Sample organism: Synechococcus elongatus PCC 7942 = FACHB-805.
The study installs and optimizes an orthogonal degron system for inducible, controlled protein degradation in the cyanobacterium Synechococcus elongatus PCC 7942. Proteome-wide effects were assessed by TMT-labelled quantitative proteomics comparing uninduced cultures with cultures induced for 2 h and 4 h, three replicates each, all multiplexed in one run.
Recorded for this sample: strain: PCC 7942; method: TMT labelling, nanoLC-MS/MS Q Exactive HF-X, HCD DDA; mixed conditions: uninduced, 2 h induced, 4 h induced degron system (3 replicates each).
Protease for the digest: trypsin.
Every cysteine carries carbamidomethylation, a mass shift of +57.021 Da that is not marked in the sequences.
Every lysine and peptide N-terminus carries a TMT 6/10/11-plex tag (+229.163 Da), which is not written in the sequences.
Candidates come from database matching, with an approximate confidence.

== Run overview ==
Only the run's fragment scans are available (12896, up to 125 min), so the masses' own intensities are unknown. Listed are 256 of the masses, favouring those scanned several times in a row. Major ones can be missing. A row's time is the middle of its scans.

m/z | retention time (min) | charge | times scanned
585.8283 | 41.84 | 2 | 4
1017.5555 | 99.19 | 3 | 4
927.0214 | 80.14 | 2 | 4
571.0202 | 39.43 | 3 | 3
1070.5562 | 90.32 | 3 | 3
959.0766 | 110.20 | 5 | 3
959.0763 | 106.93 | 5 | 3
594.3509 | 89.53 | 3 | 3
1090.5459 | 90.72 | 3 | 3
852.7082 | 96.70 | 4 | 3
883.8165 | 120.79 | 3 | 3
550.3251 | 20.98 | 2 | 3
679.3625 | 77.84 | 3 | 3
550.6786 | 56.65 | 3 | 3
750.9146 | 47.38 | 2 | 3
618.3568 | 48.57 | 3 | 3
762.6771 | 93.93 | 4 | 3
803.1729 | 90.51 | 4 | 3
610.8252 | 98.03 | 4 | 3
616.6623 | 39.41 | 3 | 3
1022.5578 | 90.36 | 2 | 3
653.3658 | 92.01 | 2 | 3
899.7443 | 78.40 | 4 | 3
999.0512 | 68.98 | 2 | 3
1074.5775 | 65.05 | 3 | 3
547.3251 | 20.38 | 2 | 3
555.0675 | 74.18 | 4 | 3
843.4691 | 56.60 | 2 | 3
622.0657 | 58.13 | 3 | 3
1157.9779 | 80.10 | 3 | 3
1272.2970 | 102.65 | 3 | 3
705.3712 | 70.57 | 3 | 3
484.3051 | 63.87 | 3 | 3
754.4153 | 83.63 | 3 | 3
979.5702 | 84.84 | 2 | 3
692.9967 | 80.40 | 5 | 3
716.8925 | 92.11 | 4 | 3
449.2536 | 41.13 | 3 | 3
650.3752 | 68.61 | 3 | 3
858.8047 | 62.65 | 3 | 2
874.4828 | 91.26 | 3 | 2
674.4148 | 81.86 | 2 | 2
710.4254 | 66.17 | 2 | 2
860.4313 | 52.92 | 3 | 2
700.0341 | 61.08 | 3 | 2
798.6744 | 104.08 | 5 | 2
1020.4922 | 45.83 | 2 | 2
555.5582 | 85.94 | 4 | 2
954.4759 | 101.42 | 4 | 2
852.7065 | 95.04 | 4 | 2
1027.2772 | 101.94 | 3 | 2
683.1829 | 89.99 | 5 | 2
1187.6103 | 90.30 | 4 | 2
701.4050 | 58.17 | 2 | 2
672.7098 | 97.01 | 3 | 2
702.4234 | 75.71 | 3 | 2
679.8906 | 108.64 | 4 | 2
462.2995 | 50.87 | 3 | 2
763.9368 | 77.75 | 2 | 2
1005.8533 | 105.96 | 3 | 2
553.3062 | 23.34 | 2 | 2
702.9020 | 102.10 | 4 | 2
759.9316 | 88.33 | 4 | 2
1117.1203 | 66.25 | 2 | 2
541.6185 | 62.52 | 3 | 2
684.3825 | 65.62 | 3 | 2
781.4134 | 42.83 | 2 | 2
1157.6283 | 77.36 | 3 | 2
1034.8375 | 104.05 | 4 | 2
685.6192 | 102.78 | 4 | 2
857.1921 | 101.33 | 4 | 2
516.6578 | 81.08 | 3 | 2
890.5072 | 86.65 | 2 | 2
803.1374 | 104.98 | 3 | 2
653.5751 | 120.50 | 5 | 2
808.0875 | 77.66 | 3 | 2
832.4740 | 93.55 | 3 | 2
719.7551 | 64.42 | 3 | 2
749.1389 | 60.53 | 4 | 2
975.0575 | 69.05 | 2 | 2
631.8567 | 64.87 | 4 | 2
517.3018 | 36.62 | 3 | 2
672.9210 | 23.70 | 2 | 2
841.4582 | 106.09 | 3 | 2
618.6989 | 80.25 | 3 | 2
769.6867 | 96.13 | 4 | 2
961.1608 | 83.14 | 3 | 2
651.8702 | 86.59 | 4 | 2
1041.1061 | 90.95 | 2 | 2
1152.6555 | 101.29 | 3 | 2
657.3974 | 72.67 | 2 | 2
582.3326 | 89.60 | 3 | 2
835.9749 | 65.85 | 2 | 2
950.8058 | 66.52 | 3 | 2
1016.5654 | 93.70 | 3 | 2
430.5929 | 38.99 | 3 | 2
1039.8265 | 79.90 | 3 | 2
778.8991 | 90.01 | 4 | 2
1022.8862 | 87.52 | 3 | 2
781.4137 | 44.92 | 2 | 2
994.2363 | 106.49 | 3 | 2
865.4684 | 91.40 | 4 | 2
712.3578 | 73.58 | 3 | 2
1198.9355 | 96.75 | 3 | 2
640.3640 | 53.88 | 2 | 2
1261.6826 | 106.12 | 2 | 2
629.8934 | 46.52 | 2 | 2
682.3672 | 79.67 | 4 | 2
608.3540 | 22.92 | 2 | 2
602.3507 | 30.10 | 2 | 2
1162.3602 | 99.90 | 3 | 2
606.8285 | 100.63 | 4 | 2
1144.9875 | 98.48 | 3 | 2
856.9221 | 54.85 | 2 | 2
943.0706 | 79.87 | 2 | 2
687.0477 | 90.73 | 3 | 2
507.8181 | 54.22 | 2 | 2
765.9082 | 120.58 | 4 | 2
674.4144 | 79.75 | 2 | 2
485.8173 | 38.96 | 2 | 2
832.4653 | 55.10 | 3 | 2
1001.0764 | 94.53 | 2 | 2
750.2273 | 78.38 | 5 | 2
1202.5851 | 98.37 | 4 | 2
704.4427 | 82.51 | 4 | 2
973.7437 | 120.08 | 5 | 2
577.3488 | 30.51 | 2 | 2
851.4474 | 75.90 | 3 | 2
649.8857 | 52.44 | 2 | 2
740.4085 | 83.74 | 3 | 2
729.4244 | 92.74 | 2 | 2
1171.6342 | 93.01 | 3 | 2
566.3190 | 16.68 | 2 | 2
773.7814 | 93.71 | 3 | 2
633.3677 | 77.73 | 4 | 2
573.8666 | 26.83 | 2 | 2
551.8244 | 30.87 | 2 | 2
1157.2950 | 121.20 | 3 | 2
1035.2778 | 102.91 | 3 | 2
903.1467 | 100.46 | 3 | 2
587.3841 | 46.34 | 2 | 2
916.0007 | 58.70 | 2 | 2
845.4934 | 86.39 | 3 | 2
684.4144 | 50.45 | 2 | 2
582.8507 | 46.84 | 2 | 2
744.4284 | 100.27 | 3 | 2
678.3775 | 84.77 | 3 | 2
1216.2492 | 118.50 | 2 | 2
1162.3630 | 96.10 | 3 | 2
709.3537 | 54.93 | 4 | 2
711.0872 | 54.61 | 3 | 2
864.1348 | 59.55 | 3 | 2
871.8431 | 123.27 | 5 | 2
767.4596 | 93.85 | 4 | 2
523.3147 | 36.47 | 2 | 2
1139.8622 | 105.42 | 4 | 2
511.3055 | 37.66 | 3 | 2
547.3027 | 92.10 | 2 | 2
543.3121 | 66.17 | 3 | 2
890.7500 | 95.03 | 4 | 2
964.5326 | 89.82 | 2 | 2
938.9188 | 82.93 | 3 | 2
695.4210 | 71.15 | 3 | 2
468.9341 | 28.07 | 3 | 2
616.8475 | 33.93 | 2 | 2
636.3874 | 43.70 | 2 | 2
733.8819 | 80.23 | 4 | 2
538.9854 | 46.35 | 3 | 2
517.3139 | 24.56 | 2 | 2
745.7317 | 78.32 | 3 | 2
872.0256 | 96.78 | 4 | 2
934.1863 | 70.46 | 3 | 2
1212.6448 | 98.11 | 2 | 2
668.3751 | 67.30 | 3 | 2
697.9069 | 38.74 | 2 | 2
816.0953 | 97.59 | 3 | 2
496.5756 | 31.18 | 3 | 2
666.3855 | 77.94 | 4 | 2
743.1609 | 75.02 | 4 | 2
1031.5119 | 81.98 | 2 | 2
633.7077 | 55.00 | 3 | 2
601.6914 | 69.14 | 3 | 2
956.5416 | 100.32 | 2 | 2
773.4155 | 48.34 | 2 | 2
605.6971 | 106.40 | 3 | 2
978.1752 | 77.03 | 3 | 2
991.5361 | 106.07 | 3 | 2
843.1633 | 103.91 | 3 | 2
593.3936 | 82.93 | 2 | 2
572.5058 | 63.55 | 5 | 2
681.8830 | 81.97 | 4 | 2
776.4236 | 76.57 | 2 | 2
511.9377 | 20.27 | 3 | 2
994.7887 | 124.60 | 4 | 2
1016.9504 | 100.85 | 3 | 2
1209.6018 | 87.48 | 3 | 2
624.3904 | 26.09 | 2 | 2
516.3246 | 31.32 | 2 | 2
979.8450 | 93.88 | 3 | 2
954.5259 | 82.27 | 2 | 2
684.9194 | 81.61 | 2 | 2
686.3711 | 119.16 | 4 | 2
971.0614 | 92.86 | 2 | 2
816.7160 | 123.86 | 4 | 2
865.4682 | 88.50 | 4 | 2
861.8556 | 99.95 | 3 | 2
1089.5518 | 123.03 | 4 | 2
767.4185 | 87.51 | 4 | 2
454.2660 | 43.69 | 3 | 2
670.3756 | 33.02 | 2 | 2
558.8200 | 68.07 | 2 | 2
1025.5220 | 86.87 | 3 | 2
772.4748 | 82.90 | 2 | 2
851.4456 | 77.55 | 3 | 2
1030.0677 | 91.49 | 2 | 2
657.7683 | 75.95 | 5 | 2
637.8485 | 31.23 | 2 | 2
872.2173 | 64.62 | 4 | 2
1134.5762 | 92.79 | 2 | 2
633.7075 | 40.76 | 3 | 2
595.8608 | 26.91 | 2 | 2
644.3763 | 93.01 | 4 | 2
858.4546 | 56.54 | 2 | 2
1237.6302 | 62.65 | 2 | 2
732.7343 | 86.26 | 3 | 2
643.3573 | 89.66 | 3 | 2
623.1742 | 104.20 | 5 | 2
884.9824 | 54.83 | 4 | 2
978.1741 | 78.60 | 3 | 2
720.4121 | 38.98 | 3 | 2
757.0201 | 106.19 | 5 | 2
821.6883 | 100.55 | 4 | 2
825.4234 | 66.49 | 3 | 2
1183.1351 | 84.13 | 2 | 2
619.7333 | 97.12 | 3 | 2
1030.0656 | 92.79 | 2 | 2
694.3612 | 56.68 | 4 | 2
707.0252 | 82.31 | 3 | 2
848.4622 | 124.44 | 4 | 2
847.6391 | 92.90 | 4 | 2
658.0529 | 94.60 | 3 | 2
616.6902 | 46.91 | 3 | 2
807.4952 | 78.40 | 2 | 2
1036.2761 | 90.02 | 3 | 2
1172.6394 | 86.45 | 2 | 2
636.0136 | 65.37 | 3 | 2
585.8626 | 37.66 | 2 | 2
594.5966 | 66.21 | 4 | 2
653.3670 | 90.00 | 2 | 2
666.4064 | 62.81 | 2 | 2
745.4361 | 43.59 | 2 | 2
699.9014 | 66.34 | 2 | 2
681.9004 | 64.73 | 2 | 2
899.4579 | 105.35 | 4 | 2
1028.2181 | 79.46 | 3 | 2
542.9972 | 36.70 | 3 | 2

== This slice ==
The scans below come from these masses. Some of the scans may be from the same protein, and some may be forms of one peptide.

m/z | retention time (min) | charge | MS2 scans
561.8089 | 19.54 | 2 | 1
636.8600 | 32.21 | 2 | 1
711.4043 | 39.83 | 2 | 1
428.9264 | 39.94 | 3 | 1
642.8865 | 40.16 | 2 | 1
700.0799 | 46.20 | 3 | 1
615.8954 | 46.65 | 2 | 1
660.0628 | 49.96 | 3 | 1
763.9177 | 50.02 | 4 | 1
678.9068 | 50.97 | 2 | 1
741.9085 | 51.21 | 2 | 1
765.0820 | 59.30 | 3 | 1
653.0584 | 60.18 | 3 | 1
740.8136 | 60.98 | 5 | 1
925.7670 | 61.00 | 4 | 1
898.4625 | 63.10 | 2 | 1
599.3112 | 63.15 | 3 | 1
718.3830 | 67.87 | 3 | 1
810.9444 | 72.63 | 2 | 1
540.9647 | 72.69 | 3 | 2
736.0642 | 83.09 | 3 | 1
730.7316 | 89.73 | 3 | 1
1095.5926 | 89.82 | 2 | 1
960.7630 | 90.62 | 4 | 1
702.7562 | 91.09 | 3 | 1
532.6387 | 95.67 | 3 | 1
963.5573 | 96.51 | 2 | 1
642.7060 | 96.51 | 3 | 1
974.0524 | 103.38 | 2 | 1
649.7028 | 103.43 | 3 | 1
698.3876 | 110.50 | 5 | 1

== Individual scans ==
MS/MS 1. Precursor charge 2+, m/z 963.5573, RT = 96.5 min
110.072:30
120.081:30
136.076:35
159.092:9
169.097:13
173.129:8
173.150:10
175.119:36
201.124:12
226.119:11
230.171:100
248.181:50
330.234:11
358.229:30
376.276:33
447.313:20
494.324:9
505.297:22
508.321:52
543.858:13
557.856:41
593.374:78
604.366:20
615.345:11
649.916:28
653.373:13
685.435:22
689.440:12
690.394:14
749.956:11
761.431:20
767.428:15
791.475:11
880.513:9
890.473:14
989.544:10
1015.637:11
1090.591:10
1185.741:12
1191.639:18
Fragment assignments:
  376.28 y1 +K
  447.31 y2 +A
  689.44 y4 +LE
  358.23 b1 +Q
  505.30 b2 +F
  604.37 b3 +V
  767.43 b4 +Y
  880.51 b5 +L
  330.23 a1
  120.08 immonium F
  136.08 immonium Y
  230.17 tag ion
Best hit: QFVYLLEDLEAK
Assignment confidence: 99%
Competing matches: none close
Source protein: Protein translocase subunit SecA (secA, Q55357)

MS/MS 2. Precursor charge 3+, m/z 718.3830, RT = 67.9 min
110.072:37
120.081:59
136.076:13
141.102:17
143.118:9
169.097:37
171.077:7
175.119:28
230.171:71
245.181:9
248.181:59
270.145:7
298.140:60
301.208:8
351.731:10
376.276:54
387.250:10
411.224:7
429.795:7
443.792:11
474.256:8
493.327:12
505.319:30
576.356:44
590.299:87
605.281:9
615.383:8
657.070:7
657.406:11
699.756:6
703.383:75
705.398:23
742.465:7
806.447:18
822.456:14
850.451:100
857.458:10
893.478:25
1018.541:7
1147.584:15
Fragment assignments:
  376.28 y1 +K
  505.32 y2 +E
  576.36 y3 +A
  705.40 y4 +E
  806.45 y5 +T
  893.48 y6 +S
  301.21 b1 +A
  590.30 b4 +SSD
  703.38 b5 +I
  850.45 b6 +F
  1018.54 b8 +PA
  1147.58 b9 +E
  822.46 a6
  141.10 internal-PA-CO
  169.10 internal-PA
  298.14 internal-PAE
  411.22 internal-PAEL
  120.08 immonium F
  230.17 tag ion
Best hit: ASSDIFPAELSTEAEK
Assignment confidence: 99%
Competing matches: none close
Source protein: Protein translocase subunit SecA (secA, Q55357)

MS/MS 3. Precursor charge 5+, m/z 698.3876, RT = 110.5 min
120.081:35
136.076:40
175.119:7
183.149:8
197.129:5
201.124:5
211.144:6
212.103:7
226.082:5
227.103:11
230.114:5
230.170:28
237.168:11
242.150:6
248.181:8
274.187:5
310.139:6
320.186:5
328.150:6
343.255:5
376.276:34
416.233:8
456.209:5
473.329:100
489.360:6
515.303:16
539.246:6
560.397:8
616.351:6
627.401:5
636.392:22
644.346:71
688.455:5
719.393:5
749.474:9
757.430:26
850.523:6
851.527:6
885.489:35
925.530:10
Fragment assignments:
  376.28 y1 +K
  473.33 y2 +P
  237.17 y2²⁺
  636.39 y3 +Y
  749.47 y4 +L
  416.23 b2 +EG
  515.30 b3 +V
  644.35 b4 +E
  757.43 b5 +I
  885.49 b6 +Q
  616.35 a4
  201.12 internal-SI
  212.10 internal-TQ-H2O
  227.10 internal-PE
  230.11 internal-TQ
  242.15 internal-IQ
  310.14 internal-PET-H2O
  328.15 internal-PET
  456.21 internal-QPET
  120.08 immonium F
  136.08 immonium Y
  230.17 tag ion
Best hit: EGVEIQPETQTLASITYQNFFLLYPK
Assignment confidence: 90%
Competing matches: none close
Source protein: Protein translocase subunit SecA (secA, Q55357)

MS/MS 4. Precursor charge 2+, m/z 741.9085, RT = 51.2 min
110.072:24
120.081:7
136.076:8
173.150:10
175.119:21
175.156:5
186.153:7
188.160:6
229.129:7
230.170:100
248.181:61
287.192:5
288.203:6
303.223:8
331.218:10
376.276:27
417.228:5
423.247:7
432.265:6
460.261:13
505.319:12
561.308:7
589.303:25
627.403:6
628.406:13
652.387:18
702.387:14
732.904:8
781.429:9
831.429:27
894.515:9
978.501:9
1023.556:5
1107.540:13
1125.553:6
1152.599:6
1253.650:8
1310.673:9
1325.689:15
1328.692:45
Fragment assignments:
  376.28 y1 +K
  505.32 y2 +E
  652.39 y3 +F
  781.43 y4 +E
  894.52 y5 +L
  1023.56 y6 +E
  1152.60 y7 +E
  331.22 b1 +T
  460.26 b2 +E
  589.30 b3 +E
  702.39 b4 +L
  831.43 b5 +E
  978.50 b6 +F
  1107.54 b7 +E
  303.22 a1
  432.27 a2
  561.31 a3
  732.90 parent-H2O²⁺
  120.08 immonium F
  230.17 tag ion
Best hit: TEELEFEK
Assignment confidence: 99%
Competing matches: none close
Source protein: Protein translocase subunit SecA (secA, Q55357)

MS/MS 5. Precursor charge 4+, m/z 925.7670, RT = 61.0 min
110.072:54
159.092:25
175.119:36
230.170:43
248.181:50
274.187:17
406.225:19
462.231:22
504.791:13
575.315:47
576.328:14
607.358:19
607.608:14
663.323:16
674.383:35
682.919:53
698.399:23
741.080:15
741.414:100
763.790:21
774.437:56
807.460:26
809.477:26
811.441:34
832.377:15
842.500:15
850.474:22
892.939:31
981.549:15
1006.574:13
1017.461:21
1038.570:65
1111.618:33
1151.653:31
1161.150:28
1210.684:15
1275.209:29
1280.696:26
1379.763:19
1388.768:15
Fragment assignments:
  175.12 y1 +R
  462.23 y4 +GTE
  575.32 y5 +I
  674.38 y6 +V
  811.44 y7 +H
  406.23 y7²⁺
  981.55 y9 +GL
  1038.57 y10 +G
  1151.65 y11 +L
  576.33 y11²⁺
  1280.70 y12 +E
  1379.76 y13 +V
  504.79 b4²⁺
  698.40 b12³⁺
  1111.62 b13²⁺ +E
  741.41 b13³⁺
  1161.15 b14²⁺ +V
  774.44 b14³⁺
  1210.68 b15²⁺ +V
  807.46 b15³⁺
  1275.21 b16²⁺ +E
  850.47 b16³⁺
  1388.77 b19²⁺ +LGG
  110.07 immonium H
  230.17 tag ion
Best hit: KEYEAVTKQEQAEVVELGGLHVIGTER
Assignment confidence: 99%
Competing matches: none close
Source protein: Protein translocase subunit SecA (secA, Q55357)

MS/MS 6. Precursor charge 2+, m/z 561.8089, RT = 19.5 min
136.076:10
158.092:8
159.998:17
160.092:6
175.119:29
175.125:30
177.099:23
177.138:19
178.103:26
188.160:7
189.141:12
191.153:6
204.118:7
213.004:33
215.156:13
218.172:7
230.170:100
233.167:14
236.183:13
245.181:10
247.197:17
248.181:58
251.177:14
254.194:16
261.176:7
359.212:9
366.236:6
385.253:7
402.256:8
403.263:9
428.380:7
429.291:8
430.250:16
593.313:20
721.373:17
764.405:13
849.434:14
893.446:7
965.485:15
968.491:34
Fragment assignments:
  175.12 y1 +R
  764.41 y6
  359.21 b1 +E
  430.25 b2 +A
  593.31 b3 +Y
  721.37 b4 +Q
  849.43 b5 +Q
  158.09 y1-NH3
  402.26 a2
  136.08 immonium Y
  230.17 tag ion
Best hit: EAYQQVR
Assignment confidence: 99%
Competing matches: none close
Source protein: Protein translocase subunit SecA (secA, Q55357)

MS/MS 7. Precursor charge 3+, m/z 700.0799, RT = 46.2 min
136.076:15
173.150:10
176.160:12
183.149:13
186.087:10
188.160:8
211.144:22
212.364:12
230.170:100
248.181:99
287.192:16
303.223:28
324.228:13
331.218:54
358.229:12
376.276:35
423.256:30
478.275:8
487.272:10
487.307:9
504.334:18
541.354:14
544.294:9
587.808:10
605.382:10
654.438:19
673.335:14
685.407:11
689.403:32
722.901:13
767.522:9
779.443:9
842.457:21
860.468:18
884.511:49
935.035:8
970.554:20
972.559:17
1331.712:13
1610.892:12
Fragment assignments:
  376.28 y1 +K
  689.40 y4 +PSE
  423.26 y5²⁺ +R
  1331.71 y10
  722.90 y11²⁺ +I
  779.44 y12²⁺ +I
  884.51 y14²⁺ +PL
  331.22 b1 +T
  541.35 b3 +PL
  654.44 b4 +I
  767.52 b5 +I
  487.31 y2-H2O
  303.22 a1
  324.23 internal-PLI
  230.17 tag ion
Best hit: TPLIISGQVDRPSEK
Assignment confidence: 99%
Competing matches: none close
Source protein: Protein translocase subunit SecA (secA, Q55357)

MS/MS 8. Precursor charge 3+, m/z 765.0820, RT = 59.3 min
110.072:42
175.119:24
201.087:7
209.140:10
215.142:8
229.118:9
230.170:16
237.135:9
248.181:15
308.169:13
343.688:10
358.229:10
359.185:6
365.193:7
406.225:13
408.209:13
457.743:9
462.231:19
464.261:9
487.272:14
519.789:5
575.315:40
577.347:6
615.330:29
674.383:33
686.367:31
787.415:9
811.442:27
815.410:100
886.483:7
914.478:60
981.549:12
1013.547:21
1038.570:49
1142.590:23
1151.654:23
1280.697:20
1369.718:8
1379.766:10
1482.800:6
Compared with scan 5, this peptide measures about 1406.81 Da lighter. Shared peaks include that scan's y6, y7, y7²⁺, y9, y10, y11, y12 and y13.
Fragment assignments:
  175.12 y1 +R
  462.23 y4 +GTE
  575.32 y5 +I
  674.38 y6 +V
  811.44 y7 +H
  406.23 y7²⁺
  981.55 y9 +GL
  1038.57 y10 +G
  519.79 y10²⁺
  1151.65 y11 +L
  1280.70 y12 +E
  1379.77 y13 +V
  358.23 b1 +Q
  487.27 b2 +E
  615.33 b3 +Q
  686.37 b4 +A
  815.41 b5 +E
  914.48 b6 +V
  1013.55 b7 +V
  1142.59 b8 +E
  1369.72 b11 +LGG
  1482.80 b12 +L
  787.42 a5
  886.48 a6
  201.09 internal-AE
  209.14 internal-HV-CO
  229.12 internal-EV
  237.14 internal-HV
  308.17 internal-GLH
  365.19 internal-GGLH
  110.07 immonium H
  230.17 tag ion
Best hit: QEQAEVVELGGLHVIGTER
Assignment confidence: 99%
Competing matches: none close
Source protein: Protein translocase subunit SecA (secA, Q55357)

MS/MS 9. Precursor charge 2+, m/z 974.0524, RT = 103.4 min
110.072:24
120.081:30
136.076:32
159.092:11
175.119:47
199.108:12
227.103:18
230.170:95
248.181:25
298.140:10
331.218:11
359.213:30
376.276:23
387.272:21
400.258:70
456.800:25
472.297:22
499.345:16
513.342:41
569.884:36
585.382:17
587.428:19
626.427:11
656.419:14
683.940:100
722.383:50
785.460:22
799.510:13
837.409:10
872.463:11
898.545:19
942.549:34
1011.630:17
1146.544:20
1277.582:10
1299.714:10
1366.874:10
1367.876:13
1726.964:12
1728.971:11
Fragment assignments:
  175.12 y1 +R
  359.21 b1 +E
  472.30 b2 +L
  585.38 b3 +L
  656.42 b4 +A
  785.46 b5 +E
  898.55 b6 +L
  1011.63 b7 +L
  872.46 y8-CH4SO
  331.22 a1
  298.14 internal-PEA
  120.08 immonium F
  230.17 tag ion
Best hit: ELLAELLPEAFAVM[Oxidation]R
Assignment confidence: 99%
Competing matches: none close
Source protein: Protein translocase subunit SecA (secA, Q55357)

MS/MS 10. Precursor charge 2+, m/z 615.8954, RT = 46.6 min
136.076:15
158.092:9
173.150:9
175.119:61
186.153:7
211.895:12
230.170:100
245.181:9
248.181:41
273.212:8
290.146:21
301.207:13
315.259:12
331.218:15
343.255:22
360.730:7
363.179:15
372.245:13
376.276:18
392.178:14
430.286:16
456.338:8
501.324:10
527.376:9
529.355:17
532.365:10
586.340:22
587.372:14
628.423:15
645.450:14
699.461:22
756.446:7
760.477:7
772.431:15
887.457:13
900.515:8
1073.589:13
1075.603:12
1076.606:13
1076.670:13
Fragment assignments:
  376.28 y1 +K
  532.37 y3 +GV
  645.45 y4 +L
  760.48 y5 +D
  301.21 b1 +A
  372.25 b2 +A
  586.34 b4 +VD
  756.45 b6 +LG
  628.42 y4-NH3
  273.21 a1
  230.17 tag ion
Best hit: AAVDLGVK
Assignment confidence: 99%
Competing matches: none close
Source protein: Protein translocase subunit SecA (secA, Q55357)

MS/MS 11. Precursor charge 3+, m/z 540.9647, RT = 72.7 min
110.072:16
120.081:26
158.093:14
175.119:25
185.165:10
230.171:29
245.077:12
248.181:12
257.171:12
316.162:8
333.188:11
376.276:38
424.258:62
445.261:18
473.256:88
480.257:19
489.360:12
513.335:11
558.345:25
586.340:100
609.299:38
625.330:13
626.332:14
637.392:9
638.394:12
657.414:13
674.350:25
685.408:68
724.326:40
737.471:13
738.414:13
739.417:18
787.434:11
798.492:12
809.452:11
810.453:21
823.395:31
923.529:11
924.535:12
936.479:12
Fragment assignments:
  175.12 y1 +R
  333.19 y3 +TG
  480.26 y4 +F
  609.30 y5 +E
  724.33 y6 +D
  823.40 y7 +V
  936.48 y8 +I
  473.26 b3 +GGE
  586.34 b4 +I
  685.41 b5 +V
  798.49 b6 +I
  158.09 y1-NH3
  316.16 y3-NH3
  445.26 a3
  558.35 a4
  657.41 a5
  245.08 internal-DE
  120.08 immonium F
  230.17 tag ion
Best hit: GGEIVIVDEFTGR
Assignment confidence: 99%
Competing matches: none close
Source protein: Protein translocase subunit SecA (secA, Q55357)

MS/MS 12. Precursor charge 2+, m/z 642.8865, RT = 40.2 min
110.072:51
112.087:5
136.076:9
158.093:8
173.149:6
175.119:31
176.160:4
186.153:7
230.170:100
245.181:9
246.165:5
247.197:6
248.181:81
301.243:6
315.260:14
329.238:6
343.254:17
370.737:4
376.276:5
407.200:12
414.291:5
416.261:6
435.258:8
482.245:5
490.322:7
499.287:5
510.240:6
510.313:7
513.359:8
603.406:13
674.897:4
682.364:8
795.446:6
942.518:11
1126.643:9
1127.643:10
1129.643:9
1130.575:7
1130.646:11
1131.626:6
Fragment assignments:
  175.12 y1 +R
  416.26 y3 +QL
  682.36 y5 +HE
  795.45 y6 +L
  942.52 y7 +F
  343.25 b1 +I
  490.32 b2 +F
  603.41 b3 +L
  370.74 b4²⁺ +H
  435.26 b5²⁺ +E
  499.29 b6²⁺ +Q
  158.09 y1-NH3
  315.26 a1
  110.07 immonium H
  112.09 immonium R-NH3
  230.17 tag ion
Best hit: IFLHEQLR
Assignment confidence: 99%
Competing matches: none close
Source protein: Protein translocase subunit SecA (secA, Q55357)

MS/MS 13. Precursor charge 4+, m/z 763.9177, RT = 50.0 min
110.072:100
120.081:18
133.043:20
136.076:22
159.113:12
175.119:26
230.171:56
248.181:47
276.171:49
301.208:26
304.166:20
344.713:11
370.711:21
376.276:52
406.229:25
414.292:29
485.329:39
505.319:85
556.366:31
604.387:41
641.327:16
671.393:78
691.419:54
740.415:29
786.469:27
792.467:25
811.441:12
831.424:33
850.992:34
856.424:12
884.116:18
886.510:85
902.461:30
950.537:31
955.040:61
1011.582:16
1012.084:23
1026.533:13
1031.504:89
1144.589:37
Fragment assignments:
  376.28 y1 +K
  505.32 y2 +E
  604.39 y3 +V
  691.42 y4 +S
  792.47 y5 +T
  950.54 y7 +GT
  786.47 y13²⁺
  850.99 y14²⁺ +E
  886.51 y15²⁺ +A
  955.04 y16²⁺ +H
  1011.58 y17²⁺ +L
  301.21 b1 +A
  414.29 b2 +I
  485.33 b3 +A
  556.37 b4 +A
  671.39 b5 +D
  831.42 b6 +C
  902.46 b7 +A
  1031.50 b8 +E
  1144.59 b9 +L
  641.33 b10²⁺ +H
  110.07 immonium H
  133.04 immonium C(cam)
  230.17 tag ion
  1012.08 y17²⁺+i
Best hit: AIAADCAELHAEGRPVLVGTTSVEK
Assignment confidence: 99%
Competing matches: none close
Source protein: Protein translocase subunit SecA (secA, Q55357)

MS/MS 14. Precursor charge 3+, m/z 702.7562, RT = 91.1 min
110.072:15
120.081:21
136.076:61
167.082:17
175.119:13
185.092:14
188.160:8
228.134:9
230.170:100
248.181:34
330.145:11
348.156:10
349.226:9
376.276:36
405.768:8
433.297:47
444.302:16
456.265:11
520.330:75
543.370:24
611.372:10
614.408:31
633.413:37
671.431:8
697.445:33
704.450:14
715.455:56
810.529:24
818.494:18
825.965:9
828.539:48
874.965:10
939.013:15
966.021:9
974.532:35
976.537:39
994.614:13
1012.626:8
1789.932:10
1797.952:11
Fragment assignments:
  376.28 y1 +K
  433.30 y2 +G
  520.33 y3 +S
  633.41 y4 +L
  704.45 y5 +A
  818.49 y6 +N
  444.30 b2 +TL
  543.37 b3 +V
  614.41 b4 +A
  715.46 b5 +T
  828.54 b6 +L
  1012.63 b8 +PS
  697.45 b5-H2O
  810.53 b6-H2O
  994.61 b8-H2O
  167.08 internal-PS-H2O
  185.09 internal-PS
  228.13 internal-LN
  330.15 internal-PSY-H2O
  348.16 internal-PSY
  136.08 immonium Y
  230.17 tag ion
Best hit: TLVATLPSYLNALSGK
Assignment confidence: 99%
Competing matches: none close
Source protein: Protein translocase subunit SecA (secA, Q55357)

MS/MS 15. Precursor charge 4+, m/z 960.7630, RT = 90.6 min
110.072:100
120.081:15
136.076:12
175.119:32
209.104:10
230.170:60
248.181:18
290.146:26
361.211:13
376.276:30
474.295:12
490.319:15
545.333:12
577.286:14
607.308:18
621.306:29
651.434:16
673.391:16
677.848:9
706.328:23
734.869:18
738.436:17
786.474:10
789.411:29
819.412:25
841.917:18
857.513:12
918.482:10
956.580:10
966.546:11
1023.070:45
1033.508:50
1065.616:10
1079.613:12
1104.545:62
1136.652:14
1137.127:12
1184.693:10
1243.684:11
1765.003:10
Fragment assignments:
  376.28 y1 +K
  490.32 y2 +N
  651.43 y7²⁺
  1023.07 y13²⁺
  1079.61 y14²⁺ +L
  1137.13 y15²⁺ +D
  1243.68 y17²⁺ +NV
  577.29 b3 +TMD
  706.33 b4 +E
  819.41 b5 +I
  918.48 b6 +V
  1033.51 b7 +D
  1104.55 b8 +A
  621.31 b9²⁺ +H
  677.85 b10²⁺ +I
  734.87 b11²⁺ +N
  841.92 b13²⁺ +VD
  209.10 internal-AH
  110.07 immonium H
  230.17 tag ion
Best hit: TMDEIVDAHINVDLPSEEWDLEKLVNK
Assignment confidence: 98%
Competing matches: none close
Source protein: Protein translocase subunit SecA (secA, Q55357)

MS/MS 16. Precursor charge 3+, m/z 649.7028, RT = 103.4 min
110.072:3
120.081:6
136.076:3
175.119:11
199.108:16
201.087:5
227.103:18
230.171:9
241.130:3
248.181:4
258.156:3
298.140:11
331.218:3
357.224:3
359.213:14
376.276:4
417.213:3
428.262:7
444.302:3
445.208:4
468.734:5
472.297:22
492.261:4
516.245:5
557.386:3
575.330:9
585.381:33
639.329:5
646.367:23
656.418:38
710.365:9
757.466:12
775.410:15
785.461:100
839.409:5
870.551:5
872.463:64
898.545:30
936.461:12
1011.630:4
The same neutral mass as scan 9, in a different charge state and at about the same time. Shared peaks include scan 9's b1, b2, b3, b4, b5, b6, b7 and y1.
Fragment assignments:
  175.12 y1 +R
  492.26 y4 +AVM[Oxidation]
  639.33 y5 +F
  710.37 y6 +A
  839.41 y7 +E
  936.46 y8 +P
  468.73 y8²⁺
  359.21 b1 +E
  472.30 b2 +L
  585.38 b3 +L
  656.42 b4 +A
  785.46 b5 +E
  898.55 b6 +L
  1011.63 b7 +L
  258.16 y2-CH4SO
  357.22 y3-CH4SO
  428.26 y4-CH4SO
  575.33 y5-CH4SO
  646.37 y6-CH4SO
  775.41 y7-CH4SO
  872.46 y8-CH4SO
  331.22 a1
  444.30 a2
  557.39 a3
  757.47 a5
  870.55 a6
  199.11 internal-PE-CO
  201.09 internal-AE
  227.10 internal-PE
  298.14 internal-PEA
  445.21 internal-PEAF
  516.25 internal-PEAFA
  120.08 immonium F
  230.17 tag ion
Best hit: ELLAELLPEAFAVM[Oxidation]R
Assignment confidence: 99%
Competing matches: none close
Source protein: Protein translocase subunit SecA (secA, Q55357)

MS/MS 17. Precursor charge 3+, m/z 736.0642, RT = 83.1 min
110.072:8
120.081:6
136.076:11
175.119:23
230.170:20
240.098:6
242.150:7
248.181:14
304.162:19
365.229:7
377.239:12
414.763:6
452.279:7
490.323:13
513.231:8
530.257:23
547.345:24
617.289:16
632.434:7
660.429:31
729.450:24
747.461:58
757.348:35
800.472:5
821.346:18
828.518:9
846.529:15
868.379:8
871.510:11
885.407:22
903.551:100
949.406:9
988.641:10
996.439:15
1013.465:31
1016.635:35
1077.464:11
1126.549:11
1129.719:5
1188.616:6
Fragment assignments:
  175.12 y1 +R
  304.16 y2 +E
  530.26 y4 +PE
  617.29 y5 +S
  821.35 y7 +GM[Oxidation]
  949.41 y8 +Q
  1077.46 y9 +Q
  377.24 b1 +F
  490.32 b2 +L
  547.35 b3 +G
  660.43 b4 +L
  747.46 b5 +S
  846.53 b6 +V
  903.55 b7 +G
  1016.64 b8 +L
  1129.72 b9 +I
  513.23 y4-NH3
  757.35 y7-CH4SO
  885.41 y8-CH4SO
  1013.47 y9-CH4SO
  1126.55 y10-CH4SO
  729.45 b5-H2O
  828.52 b6-H2O
  632.43 a4
  988.64 a8
  242.15 internal-IQ
  120.08 immonium F
  230.17 tag ion
Best hit: FLGLSVGLIQQGM[Oxidation]SPEER
Assignment confidence: 99%
Competing matches: none close
Source protein: Protein translocase subunit SecA (secA, Q55357)

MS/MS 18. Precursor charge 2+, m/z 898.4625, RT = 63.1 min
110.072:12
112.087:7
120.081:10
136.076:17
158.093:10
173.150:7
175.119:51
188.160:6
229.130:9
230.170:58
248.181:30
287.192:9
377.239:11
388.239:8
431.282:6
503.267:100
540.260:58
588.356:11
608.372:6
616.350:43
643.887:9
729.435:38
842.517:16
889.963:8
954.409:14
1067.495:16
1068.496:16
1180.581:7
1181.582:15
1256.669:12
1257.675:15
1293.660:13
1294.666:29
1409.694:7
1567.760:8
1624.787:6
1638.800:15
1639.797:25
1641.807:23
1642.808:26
Fragment assignments:
  175.12 y1 +R
  540.26 y4 +YMA
  954.41 y9
  1067.50 y10 +L
  1180.58 y11 +I
  1293.66 y12 +I
  287.19 b1 +G
  388.24 b2 +T
  503.27 b3 +D
  616.35 b4 +I
  729.44 b5 +I
  842.52 b6 +L
  1256.67 b11
  158.09 y1-NH3
  229.13 y2-NH3
  588.36 a4
  112.09 immonium R-NH3
  136.08 immonium Y
  230.17 tag ion
  1068.50 y10+i
  1257.68 b11+i
Best hit: GTDIILGGNADYMAR
Assignment confidence: 99%
Competing matches: none close
Source protein: Protein translocase subunit SecA (secA, Q55357)

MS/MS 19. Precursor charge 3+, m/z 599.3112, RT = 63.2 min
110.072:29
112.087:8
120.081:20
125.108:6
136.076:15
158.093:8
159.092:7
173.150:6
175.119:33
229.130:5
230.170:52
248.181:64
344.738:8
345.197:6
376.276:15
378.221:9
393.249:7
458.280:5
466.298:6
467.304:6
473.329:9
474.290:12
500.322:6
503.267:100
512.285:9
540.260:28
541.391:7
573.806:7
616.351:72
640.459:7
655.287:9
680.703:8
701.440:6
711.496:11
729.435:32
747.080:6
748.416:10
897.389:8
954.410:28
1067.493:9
The same neutral mass as scan 18, in a different charge state and at about the same time. The peaks in common include scan 18's b3, b4, b5, y1, y4, y9 and y10.
Fragment assignments:
  175.12 y1 +R
  540.26 y4 +YMA
  655.29 y5 +D
  897.39 y8 +GNA
  954.41 y9 +G
  1067.49 y10 +L
  503.27 b3 +GTD
  616.35 b4 +I
  729.44 b5 +I
  158.09 y1-NH3
  229.13 y2-NH3
  701.44 a5
  112.09 immonium R-NH3
  136.08 immonium Y
  230.17 tag ion
Best hit: GTDIILGGNADYMAR
Assignment confidence: 99%
Competing matches: none close
Source protein: Protein translocase subunit SecA (secA, Q55357)

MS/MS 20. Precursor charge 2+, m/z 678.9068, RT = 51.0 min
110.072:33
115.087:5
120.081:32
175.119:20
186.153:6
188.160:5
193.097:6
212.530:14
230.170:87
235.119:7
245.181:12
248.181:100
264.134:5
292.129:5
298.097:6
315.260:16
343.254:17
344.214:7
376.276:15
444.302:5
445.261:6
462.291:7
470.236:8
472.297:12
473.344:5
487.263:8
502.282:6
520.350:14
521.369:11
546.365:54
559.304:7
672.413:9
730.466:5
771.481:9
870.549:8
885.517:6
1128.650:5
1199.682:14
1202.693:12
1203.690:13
Fragment assignments:
  175.12 y1 +R
  487.26 y4 +PTN
  885.52 y8
  343.25 b1 +L
  472.30 b2 +E
  672.41 b4 +VT
  771.48 b5 +V
  870.55 b6 +V
  470.24 y4-NH3
  315.26 a1
  444.30 a2
  230.17 tag ion
Best hit: LEVTVVPTNR
Assignment confidence: 99%
Competing matches: none close
Source protein: Protein translocase subunit SecA (secA, Q55357)

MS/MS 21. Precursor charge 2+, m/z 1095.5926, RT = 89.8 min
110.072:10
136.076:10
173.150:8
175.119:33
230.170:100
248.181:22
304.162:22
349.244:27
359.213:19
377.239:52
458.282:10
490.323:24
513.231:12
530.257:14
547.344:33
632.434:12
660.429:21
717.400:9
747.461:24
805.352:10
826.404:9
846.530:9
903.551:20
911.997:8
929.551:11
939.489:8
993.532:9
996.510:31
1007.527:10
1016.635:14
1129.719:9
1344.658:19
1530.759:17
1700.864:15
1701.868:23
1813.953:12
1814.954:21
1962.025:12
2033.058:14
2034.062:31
Compared with scan 17, this peptide measures about 16.00 Da lighter. The peaks in common include scan 17's b5, b6, b7, b8, b9, y1, y2 and y4. Moved by the same mass: that scan's y7 to 805.35.
Fragment assignments:
  175.12 y1 +R
  304.16 y2 +E
  530.26 y4 +PE
  805.35 y7 +GMS
  1344.66 y12
  1530.76 y14 +SV
  1700.86 y16 +GL
  1813.95 y17 +L
  377.24 b1 +F
  490.32 b2 +L
  547.34 b3 +G
  660.43 b4 +L
  747.46 b5 +S
  846.53 b6 +V
  903.55 b7 +G
  1016.64 b8 +L
  1129.72 b9 +I
  513.23 y4-NH3
  349.24 a1
  632.43 a4
  230.17 tag ion
  1701.87 y16+i
  1814.95 y17+i
Best hit: FLGLSVGLIQQGMSPEER
Assignment confidence: 99%
Competing matches: none close
Source protein: Protein translocase subunit SecA (secA, Q55357)

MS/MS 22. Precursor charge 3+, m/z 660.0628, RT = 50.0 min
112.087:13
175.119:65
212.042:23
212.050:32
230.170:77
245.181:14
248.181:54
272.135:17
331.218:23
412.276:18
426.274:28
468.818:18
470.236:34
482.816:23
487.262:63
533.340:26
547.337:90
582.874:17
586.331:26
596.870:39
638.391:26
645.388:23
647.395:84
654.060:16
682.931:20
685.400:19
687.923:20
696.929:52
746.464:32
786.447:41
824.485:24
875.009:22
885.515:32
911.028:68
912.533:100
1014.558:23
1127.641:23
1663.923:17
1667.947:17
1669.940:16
Compared with scan 20, the neutral mass is about 621.37 Da heavier. Shared peaks include that scan's y1, y4 and y8.
Fragment assignments:
  175.12 y1 +R
  487.26 y4 +PTN
  586.33 y5 +V
  685.40 y6 +V
  786.45 y7 +T
  885.52 y8 +V
  1014.56 y9 +E
  1127.64 y10 +L
  824.49 y12²⁺ +YK
  331.22 b1 +T
  426.27 b3²⁺ +YK
  482.82 b4²⁺ +L
  547.34 b5²⁺ +E
  596.87 b6²⁺ +V
  647.40 b7²⁺ +T
  696.93 b8²⁺ +V
  746.46 b9²⁺ +V
  272.14 y2-NH3
  470.24 y4-NH3
  638.39 b7-H2O²⁺
  687.92 b8-H2O²⁺
  654.06 parent-H2O³⁺
  112.09 immonium R-NH3
  230.17 tag ion
Best hit: TYKLEVTVVPTNR
Assignment confidence: 99%
Competing matches: none close
Source protein: Protein translocase subunit SecA (secA, Q55357)

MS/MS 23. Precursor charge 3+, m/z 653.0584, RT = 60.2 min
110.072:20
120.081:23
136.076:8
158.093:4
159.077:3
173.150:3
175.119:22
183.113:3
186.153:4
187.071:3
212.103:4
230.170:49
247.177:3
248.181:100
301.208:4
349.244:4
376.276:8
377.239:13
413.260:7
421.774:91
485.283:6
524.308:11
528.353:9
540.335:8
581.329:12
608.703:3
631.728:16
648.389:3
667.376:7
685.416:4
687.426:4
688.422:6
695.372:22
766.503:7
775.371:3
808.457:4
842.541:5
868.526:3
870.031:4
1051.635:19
Fragment assignments:
  376.28 y1 +K
  842.54 y5
  421.77 y5²⁺
  413.26 y5-NH3²⁺
  540.34 b3-CH4SO
  766.50 b5-CH4SO
  1051.64 b8-CH4SO
  631.73 parent-CH4SO³⁺
  230.17 tag ion
Best hit: M[Oxidation]LNLLLGDPNVRK
Assignment confidence: 50%
Competing matches: SPLSVRTPTM[Oxidation]RLVVR (10%)
Different peptides fit this precursor.
Source protein: Protein translocase subunit SecA (secA, Q55357), if the peptide is right

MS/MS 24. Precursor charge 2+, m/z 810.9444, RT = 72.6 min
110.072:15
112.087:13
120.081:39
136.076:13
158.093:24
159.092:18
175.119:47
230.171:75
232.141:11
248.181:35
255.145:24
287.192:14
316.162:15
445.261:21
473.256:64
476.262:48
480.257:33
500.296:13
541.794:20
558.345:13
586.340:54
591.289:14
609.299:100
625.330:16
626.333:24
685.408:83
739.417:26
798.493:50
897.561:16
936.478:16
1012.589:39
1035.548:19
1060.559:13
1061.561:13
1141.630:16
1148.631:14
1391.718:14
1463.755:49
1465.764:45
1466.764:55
Same neutral mass as scan 11, in a different charge state and at about the same time. Shared peaks include that scan's b3, b4, b5, b6, y1, y4, y5 and y8.
Fragment assignments:
  175.12 y1 +R
  232.14 y2 +G
  480.26 y4 +FT
  609.30 y5 +E
  936.48 y8 +IVD
  1035.55 y9 +V
  1148.63 y10 +I
  287.19 b1 +G
  473.26 b3 +GE
  586.34 b4 +I
  685.41 b5 +V
  798.49 b6 +I
  897.56 b7 +V
  1012.59 b8 +D
  1141.63 b9 +E
  158.09 y1-NH3
  316.16 y3-NH3
  591.29 y5-H2O
  445.26 a3
  558.35 a4
  112.09 immonium R-NH3
  120.08 immonium F
  230.17 tag ion
Best hit: GGEIVIVDEFTGR
Assignment confidence: 99%
Competing matches: none close
Source protein: Protein translocase subunit SecA (secA, Q55357)

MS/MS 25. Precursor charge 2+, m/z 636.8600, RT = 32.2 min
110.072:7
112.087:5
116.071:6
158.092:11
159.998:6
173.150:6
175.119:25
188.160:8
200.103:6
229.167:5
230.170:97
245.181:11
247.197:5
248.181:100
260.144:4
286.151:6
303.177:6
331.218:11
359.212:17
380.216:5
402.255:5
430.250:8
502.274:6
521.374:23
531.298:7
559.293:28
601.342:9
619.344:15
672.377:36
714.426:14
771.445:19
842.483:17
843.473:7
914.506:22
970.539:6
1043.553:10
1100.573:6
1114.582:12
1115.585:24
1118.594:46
Fragment assignments:
  175.12 y1 +R
  303.18 y3 +AG
  502.27 y5 +AQ
  601.34 y6 +V
  714.43 y7 +I
  843.47 y8 +E
  914.51 y9 +A
  359.21 b1 +E
  430.25 b2 +A
  559.29 b3 +E
  672.38 b4 +I
  771.45 b5 +V
  842.48 b6 +A
  970.54 b7 +Q
  158.09 y1-NH3
  286.15 y3-NH3
  331.22 a1
  402.26 a2
  531.30 a3
  112.09 immonium R-NH3
  230.17 tag ion
Best hit: EAEIVAQAGR
Assignment confidence: 99%
Competing matches: none close
Source protein: Protein translocase subunit SecA (secA, Q55357)

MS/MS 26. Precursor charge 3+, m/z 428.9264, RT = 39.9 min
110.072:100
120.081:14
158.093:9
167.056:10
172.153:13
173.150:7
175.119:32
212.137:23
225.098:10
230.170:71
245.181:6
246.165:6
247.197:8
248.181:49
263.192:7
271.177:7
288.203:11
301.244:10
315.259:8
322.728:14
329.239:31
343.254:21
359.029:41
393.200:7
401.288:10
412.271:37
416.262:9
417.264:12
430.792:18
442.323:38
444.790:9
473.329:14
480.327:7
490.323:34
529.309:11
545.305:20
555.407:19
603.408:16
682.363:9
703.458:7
Same neutral mass as scan 12, at another charge and at about the same time. Recurring here: scan 12's b1, b2, b3, y1, y3 and y5.
Fragment assignments:
  175.12 y1 +R
  288.20 y2 +L
  416.26 y3 +Q
  545.31 y4 +E
  682.36 y5 +H
  343.25 b1 +I
  490.32 b2 +F
  603.41 b3 +L
  158.09 y1-NH3
  271.18 y2-NH3
  315.26 a1
  110.07 immonium H
  120.08 immonium F
  230.17 tag ion
Best hit: IFLHEQLR
Assignment confidence: 99%
Competing matches: none close
Source protein: Protein translocase subunit SecA (secA, Q55357)

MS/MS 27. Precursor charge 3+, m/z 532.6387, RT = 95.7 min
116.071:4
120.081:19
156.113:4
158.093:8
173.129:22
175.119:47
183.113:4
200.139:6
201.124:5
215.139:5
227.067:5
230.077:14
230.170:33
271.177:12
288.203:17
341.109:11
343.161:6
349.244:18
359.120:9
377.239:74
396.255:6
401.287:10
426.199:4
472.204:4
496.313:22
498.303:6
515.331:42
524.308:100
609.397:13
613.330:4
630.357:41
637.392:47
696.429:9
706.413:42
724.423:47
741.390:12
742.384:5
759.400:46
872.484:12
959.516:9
Fragment assignments:
  175.12 y1 +R
  288.20 y2 +L
  401.29 y3 +L
  515.33 y4 +N
  630.36 y5 +D
  759.40 y6 +E
  872.48 y7 +L
  959.52 y8 +S
  377.24 b1 +F
  524.31 b2 +F
  637.39 b3 +L
  724.42 b4 +S
  158.09 y1-NH3
  271.18 y2-NH3
  498.30 y4-NH3
  613.33 y5-NH3
  741.39 y6-H2O
  706.41 b4-H2O
  349.24 a1
  496.31 a2
  609.40 a3
  696.43 a4
  173.13 internal-LS-CO
  183.11 internal-LS-H2O
  201.12 internal-LS
  230.08 internal-DN
  341.11 internal-EDN-H2O
  343.16 internal-DNL
  359.12 internal-EDN
  472.20 internal-LEDN
  120.08 immonium F
  230.17 tag ion
Best hit: FFLSLEDNLLR
Assignment confidence: 99%
Competing matches: none close
Source protein: Protein translocase subunit SecA (secA, Q55357)

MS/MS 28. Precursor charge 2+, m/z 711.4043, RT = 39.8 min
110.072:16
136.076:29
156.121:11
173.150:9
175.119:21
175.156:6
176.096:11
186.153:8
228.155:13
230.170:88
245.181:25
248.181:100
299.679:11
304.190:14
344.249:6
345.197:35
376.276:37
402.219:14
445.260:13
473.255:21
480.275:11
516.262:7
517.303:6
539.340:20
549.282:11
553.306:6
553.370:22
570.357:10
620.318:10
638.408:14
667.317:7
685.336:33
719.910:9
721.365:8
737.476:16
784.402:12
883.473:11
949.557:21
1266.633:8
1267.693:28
Fragment assignments:
  376.28 y1 +K
  539.34 y2 +Y
  638.41 y3 +V
  737.48 y4 +V
  949.56 y6 +PD
  345.20 b1 +D
  473.26 b2 +Q
  685.34 b4 +PD
  784.40 b5 +V
  883.47 b6 +V
  445.26 a2
  136.08 immonium Y
  230.17 tag ion
Best hit: DQPDVVYK
Assignment confidence: 99%
Competing matches: none close
Source protein: Protein translocase subunit SecA (secA, Q55357)

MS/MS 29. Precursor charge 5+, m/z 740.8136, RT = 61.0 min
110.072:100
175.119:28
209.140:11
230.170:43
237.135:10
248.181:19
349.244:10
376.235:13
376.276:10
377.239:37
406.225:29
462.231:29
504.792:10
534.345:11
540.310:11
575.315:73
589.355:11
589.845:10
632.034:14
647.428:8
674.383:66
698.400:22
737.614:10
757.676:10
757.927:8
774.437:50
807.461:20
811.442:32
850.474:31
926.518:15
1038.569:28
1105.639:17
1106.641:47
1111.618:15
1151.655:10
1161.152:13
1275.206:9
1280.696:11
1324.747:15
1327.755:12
Same neutral mass as scan 5, at another charge and at about the same time. Recurring here: that scan's y4, y5, y6, y7, y7²⁺, y10, y11 and y12.
Fragment assignments:
  175.12 y1 +R
  462.23 y4 +GTE
  575.32 y5 +I
  674.38 y6 +V
  811.44 y7 +H
  406.23 y7²⁺
  1038.57 y10 +GGL
  1151.66 y11 +L
  1280.70 y12 +E
  504.79 b4²⁺
  540.31 b5²⁺ +A
  589.85 b6²⁺ +V
  632.03 b10³⁺
  698.40 b12³⁺ +QA
  1111.62 b13²⁺ +E
  1161.15 b14²⁺ +V
  774.44 b14³⁺
  807.46 b15³⁺ +V
  1275.21 b16²⁺ +E
  850.47 b16³⁺
  209.14 internal-HV-CO
  237.14 internal-HV
  110.07 immonium H
  230.17 tag ion
Best hit: KEYEAVTKQEQAEVVELGGLHVIGTER
Assignment confidence: 99%
Competing matches: none close
Source protein: Protein translocase subunit SecA (secA, Q55357)

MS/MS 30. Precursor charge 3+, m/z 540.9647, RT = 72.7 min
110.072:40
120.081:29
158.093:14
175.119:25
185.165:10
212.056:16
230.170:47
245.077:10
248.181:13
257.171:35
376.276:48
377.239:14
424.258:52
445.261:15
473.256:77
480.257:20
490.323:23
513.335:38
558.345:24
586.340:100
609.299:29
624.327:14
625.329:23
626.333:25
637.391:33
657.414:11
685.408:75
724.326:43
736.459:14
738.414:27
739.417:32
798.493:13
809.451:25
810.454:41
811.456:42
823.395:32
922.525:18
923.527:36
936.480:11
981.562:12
Same precursor as scan 11 and at about the same time. The peaks in common include scan 11's b5, b6, y1, y4, y5, y6, y7 and y8.
Fragment assignments:
  175.12 y1 +R
  480.26 y4 +FTG
  609.30 y5 +E
  724.33 y6 +D
  823.40 y7 +V
  936.48 y8 +I
  473.26 b3 +GGE
  586.34 b4 +I
  685.41 b5 +V
  798.49 b6 +I
  158.09 y1-NH3
  445.26 a3
  558.35 a4
  657.41 a5
  120.08 immonium F
  230.17 tag ion
Best hit: GGEIVIVDEFTGR
Assignment confidence: 99%
Competing matches: none close
Source protein: Protein translocase subunit SecA (secA, Q55357)

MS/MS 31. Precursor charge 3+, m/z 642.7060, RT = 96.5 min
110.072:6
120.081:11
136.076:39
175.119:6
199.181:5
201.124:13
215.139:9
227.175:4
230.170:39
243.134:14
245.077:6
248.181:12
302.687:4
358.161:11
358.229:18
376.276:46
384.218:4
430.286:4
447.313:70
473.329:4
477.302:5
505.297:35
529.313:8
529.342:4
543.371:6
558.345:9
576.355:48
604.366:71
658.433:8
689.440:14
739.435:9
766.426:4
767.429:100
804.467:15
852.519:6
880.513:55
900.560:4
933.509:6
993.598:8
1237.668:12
Same neutral mass as scan 1, in a different charge state and at about the same time. Shared peaks include that scan's b1, b2, b3, b4, b5, y1, y2 and y4.
Fragment assignments:
  376.28 y1 +K
  447.31 y2 +A
  576.36 y3 +E
  689.44 y4 +L
  804.47 y5 +D
  933.51 y6 +E
  358.23 b1 +Q
  505.30 b2 +F
  604.37 b3 +V
  767.43 b4 +Y
  880.51 b5 +L
  993.60 b6 +L
  1237.67 b8 +ED
  430.29 y2-NH3
  558.35 y3-H2O
  477.30 a2
  739.44 a4
  852.52 a5
  199.18 internal-LL-CO
  215.14 internal-LE-CO
  227.18 internal-LL
  243.13 internal-LE
  245.08 internal-ED
  358.16 internal-LED
  120.08 immonium F
  136.08 immonium Y
  230.17 tag ion
Best hit: QFVYLLEDLEAK
Assignment confidence: 99%
Competing matches: none close
Source protein: Protein translocase subunit SecA (secA, Q55357)

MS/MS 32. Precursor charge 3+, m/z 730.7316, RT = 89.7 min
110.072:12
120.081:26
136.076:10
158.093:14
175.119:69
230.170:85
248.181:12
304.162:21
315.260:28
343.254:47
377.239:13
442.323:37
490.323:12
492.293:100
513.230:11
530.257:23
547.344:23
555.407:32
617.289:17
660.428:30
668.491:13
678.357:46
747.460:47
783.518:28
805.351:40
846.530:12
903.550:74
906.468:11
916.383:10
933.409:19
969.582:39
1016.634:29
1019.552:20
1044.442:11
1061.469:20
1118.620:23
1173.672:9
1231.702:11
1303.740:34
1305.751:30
The same neutral mass as scan 21, in a different charge state and at about the same time. Recurring here: that scan's b5, b6, b7, b8, y1, y2, y4 and y7.
Fragment assignments:
  175.12 y1 +R
  304.16 y2 +E
  530.26 y4 +PE
  617.29 y5 +S
  805.35 y7 +GM
  933.41 y8 +Q
  1061.47 y9 +Q
  377.24 b1 +F
  490.32 b2 +L
  547.34 b3 +G
  660.43 b4 +L
  747.46 b5 +S
  846.53 b6 +V
  903.55 b7 +G
  1016.63 b8 +L
  158.09 y1-NH3
  513.23 y4-NH3
  916.38 y8-NH3
  1044.44 y9-NH3
  120.08 immonium F
  230.17 tag ion
Best hit: FLGLSVGLIQQGMSPEER
Assignment confidence: 99%
Competing matches: none close
Source protein: Protein translocase subunit SecA (secA, Q55357)
Looks chimeric with: LVLIDADFGLR (2+, m/z 730.94): b2 442.32, y4 492.29, b3 555.41, b4 668.49, y6 678.36, b5 783.52, y8 906.47, b7 969.58, y9 1019.55, y10 1118.62, b9 1173.67

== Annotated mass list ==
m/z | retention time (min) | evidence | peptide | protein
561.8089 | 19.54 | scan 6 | EAYQQVR | secA
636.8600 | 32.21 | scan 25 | EAEIVAQAGR | secA
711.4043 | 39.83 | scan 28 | DQPDVVYK | secA
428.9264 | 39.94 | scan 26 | IFLHEQLR | secA
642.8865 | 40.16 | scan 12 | IFLHEQLR | secA
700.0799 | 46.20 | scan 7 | TPLIISGQVDRPSEK | secA
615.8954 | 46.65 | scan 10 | AAVDLGVK | secA
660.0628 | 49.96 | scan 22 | TYKLEVTVVPTNR | secA
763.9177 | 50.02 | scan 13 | AIAADCAELHAEGRPVLVGTTSVEK | secA
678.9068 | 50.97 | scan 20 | LEVTVVPTNR | secA
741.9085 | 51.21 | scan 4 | TEELEFEK | secA
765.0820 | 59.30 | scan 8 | QEQAEVVELGGLHVIGTER | secA
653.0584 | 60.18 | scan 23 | M[Oxidation]LNLLLGDPNVRK (only a guess) | secA, if the peptide is right
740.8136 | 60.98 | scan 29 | KEYEAVTKQEQAEVVELGGLHVIGTER | secA
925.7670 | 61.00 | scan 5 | KEYEAVTKQEQAEVVELGGLHVIGTER | secA
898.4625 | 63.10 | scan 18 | GTDIILGGNADYMAR | secA
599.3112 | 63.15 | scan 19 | GTDIILGGNADYMAR | secA
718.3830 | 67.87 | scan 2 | ASSDIFPAELSTEAEK | secA
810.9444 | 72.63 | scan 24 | GGEIVIVDEFTGR | secA
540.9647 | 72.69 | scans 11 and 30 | GGEIVIVDEFTGR | secA
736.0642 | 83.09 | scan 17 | FLGLSVGLIQQGM[Oxidation]SPEER | secA
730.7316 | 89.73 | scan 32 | FLGLSVGLIQQGMSPEER | secA
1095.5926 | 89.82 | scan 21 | FLGLSVGLIQQGMSPEER | secA
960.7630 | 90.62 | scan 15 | TMDEIVDAHINVDLPSEEWDLEKLVNK | secA
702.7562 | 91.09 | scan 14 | TLVATLPSYLNALSGK | secA
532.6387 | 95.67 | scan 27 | FFLSLEDNLLR | secA
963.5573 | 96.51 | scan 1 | QFVYLLEDLEAK | secA
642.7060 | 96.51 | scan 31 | QFVYLLEDLEAK | secA
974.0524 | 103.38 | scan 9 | ELLAELLPEAFAVM[Oxidation]R | secA
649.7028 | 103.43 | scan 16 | ELLAELLPEAFAVM[Oxidation]R | secA
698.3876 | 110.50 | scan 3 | EGVEIQPETQTLASITYQNFFLLYPK | secA

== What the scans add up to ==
- Scans 1, 2, 3, 4, 5, 6, 7, 8, 9, 10, 11, 12, 13, 14, 15, 16, 17, 18, 19, 20, 21, 22, 24, 25, 26, 27, 28, 29, 30, 31 and 32: 22 peptides of Protein translocase subunit SecA (secA, Q55357). These scans cover residues 62-76, 113-128, 153-170, 225-239, 325-337, 356-381, 391-411, 417-424, 432-456, 484-493, 507-521, 572-587, 591-598, 633-666, 691-701, 788-814, 817-828 and 840-847 of its 948 residues. Scan 23 may belong here too.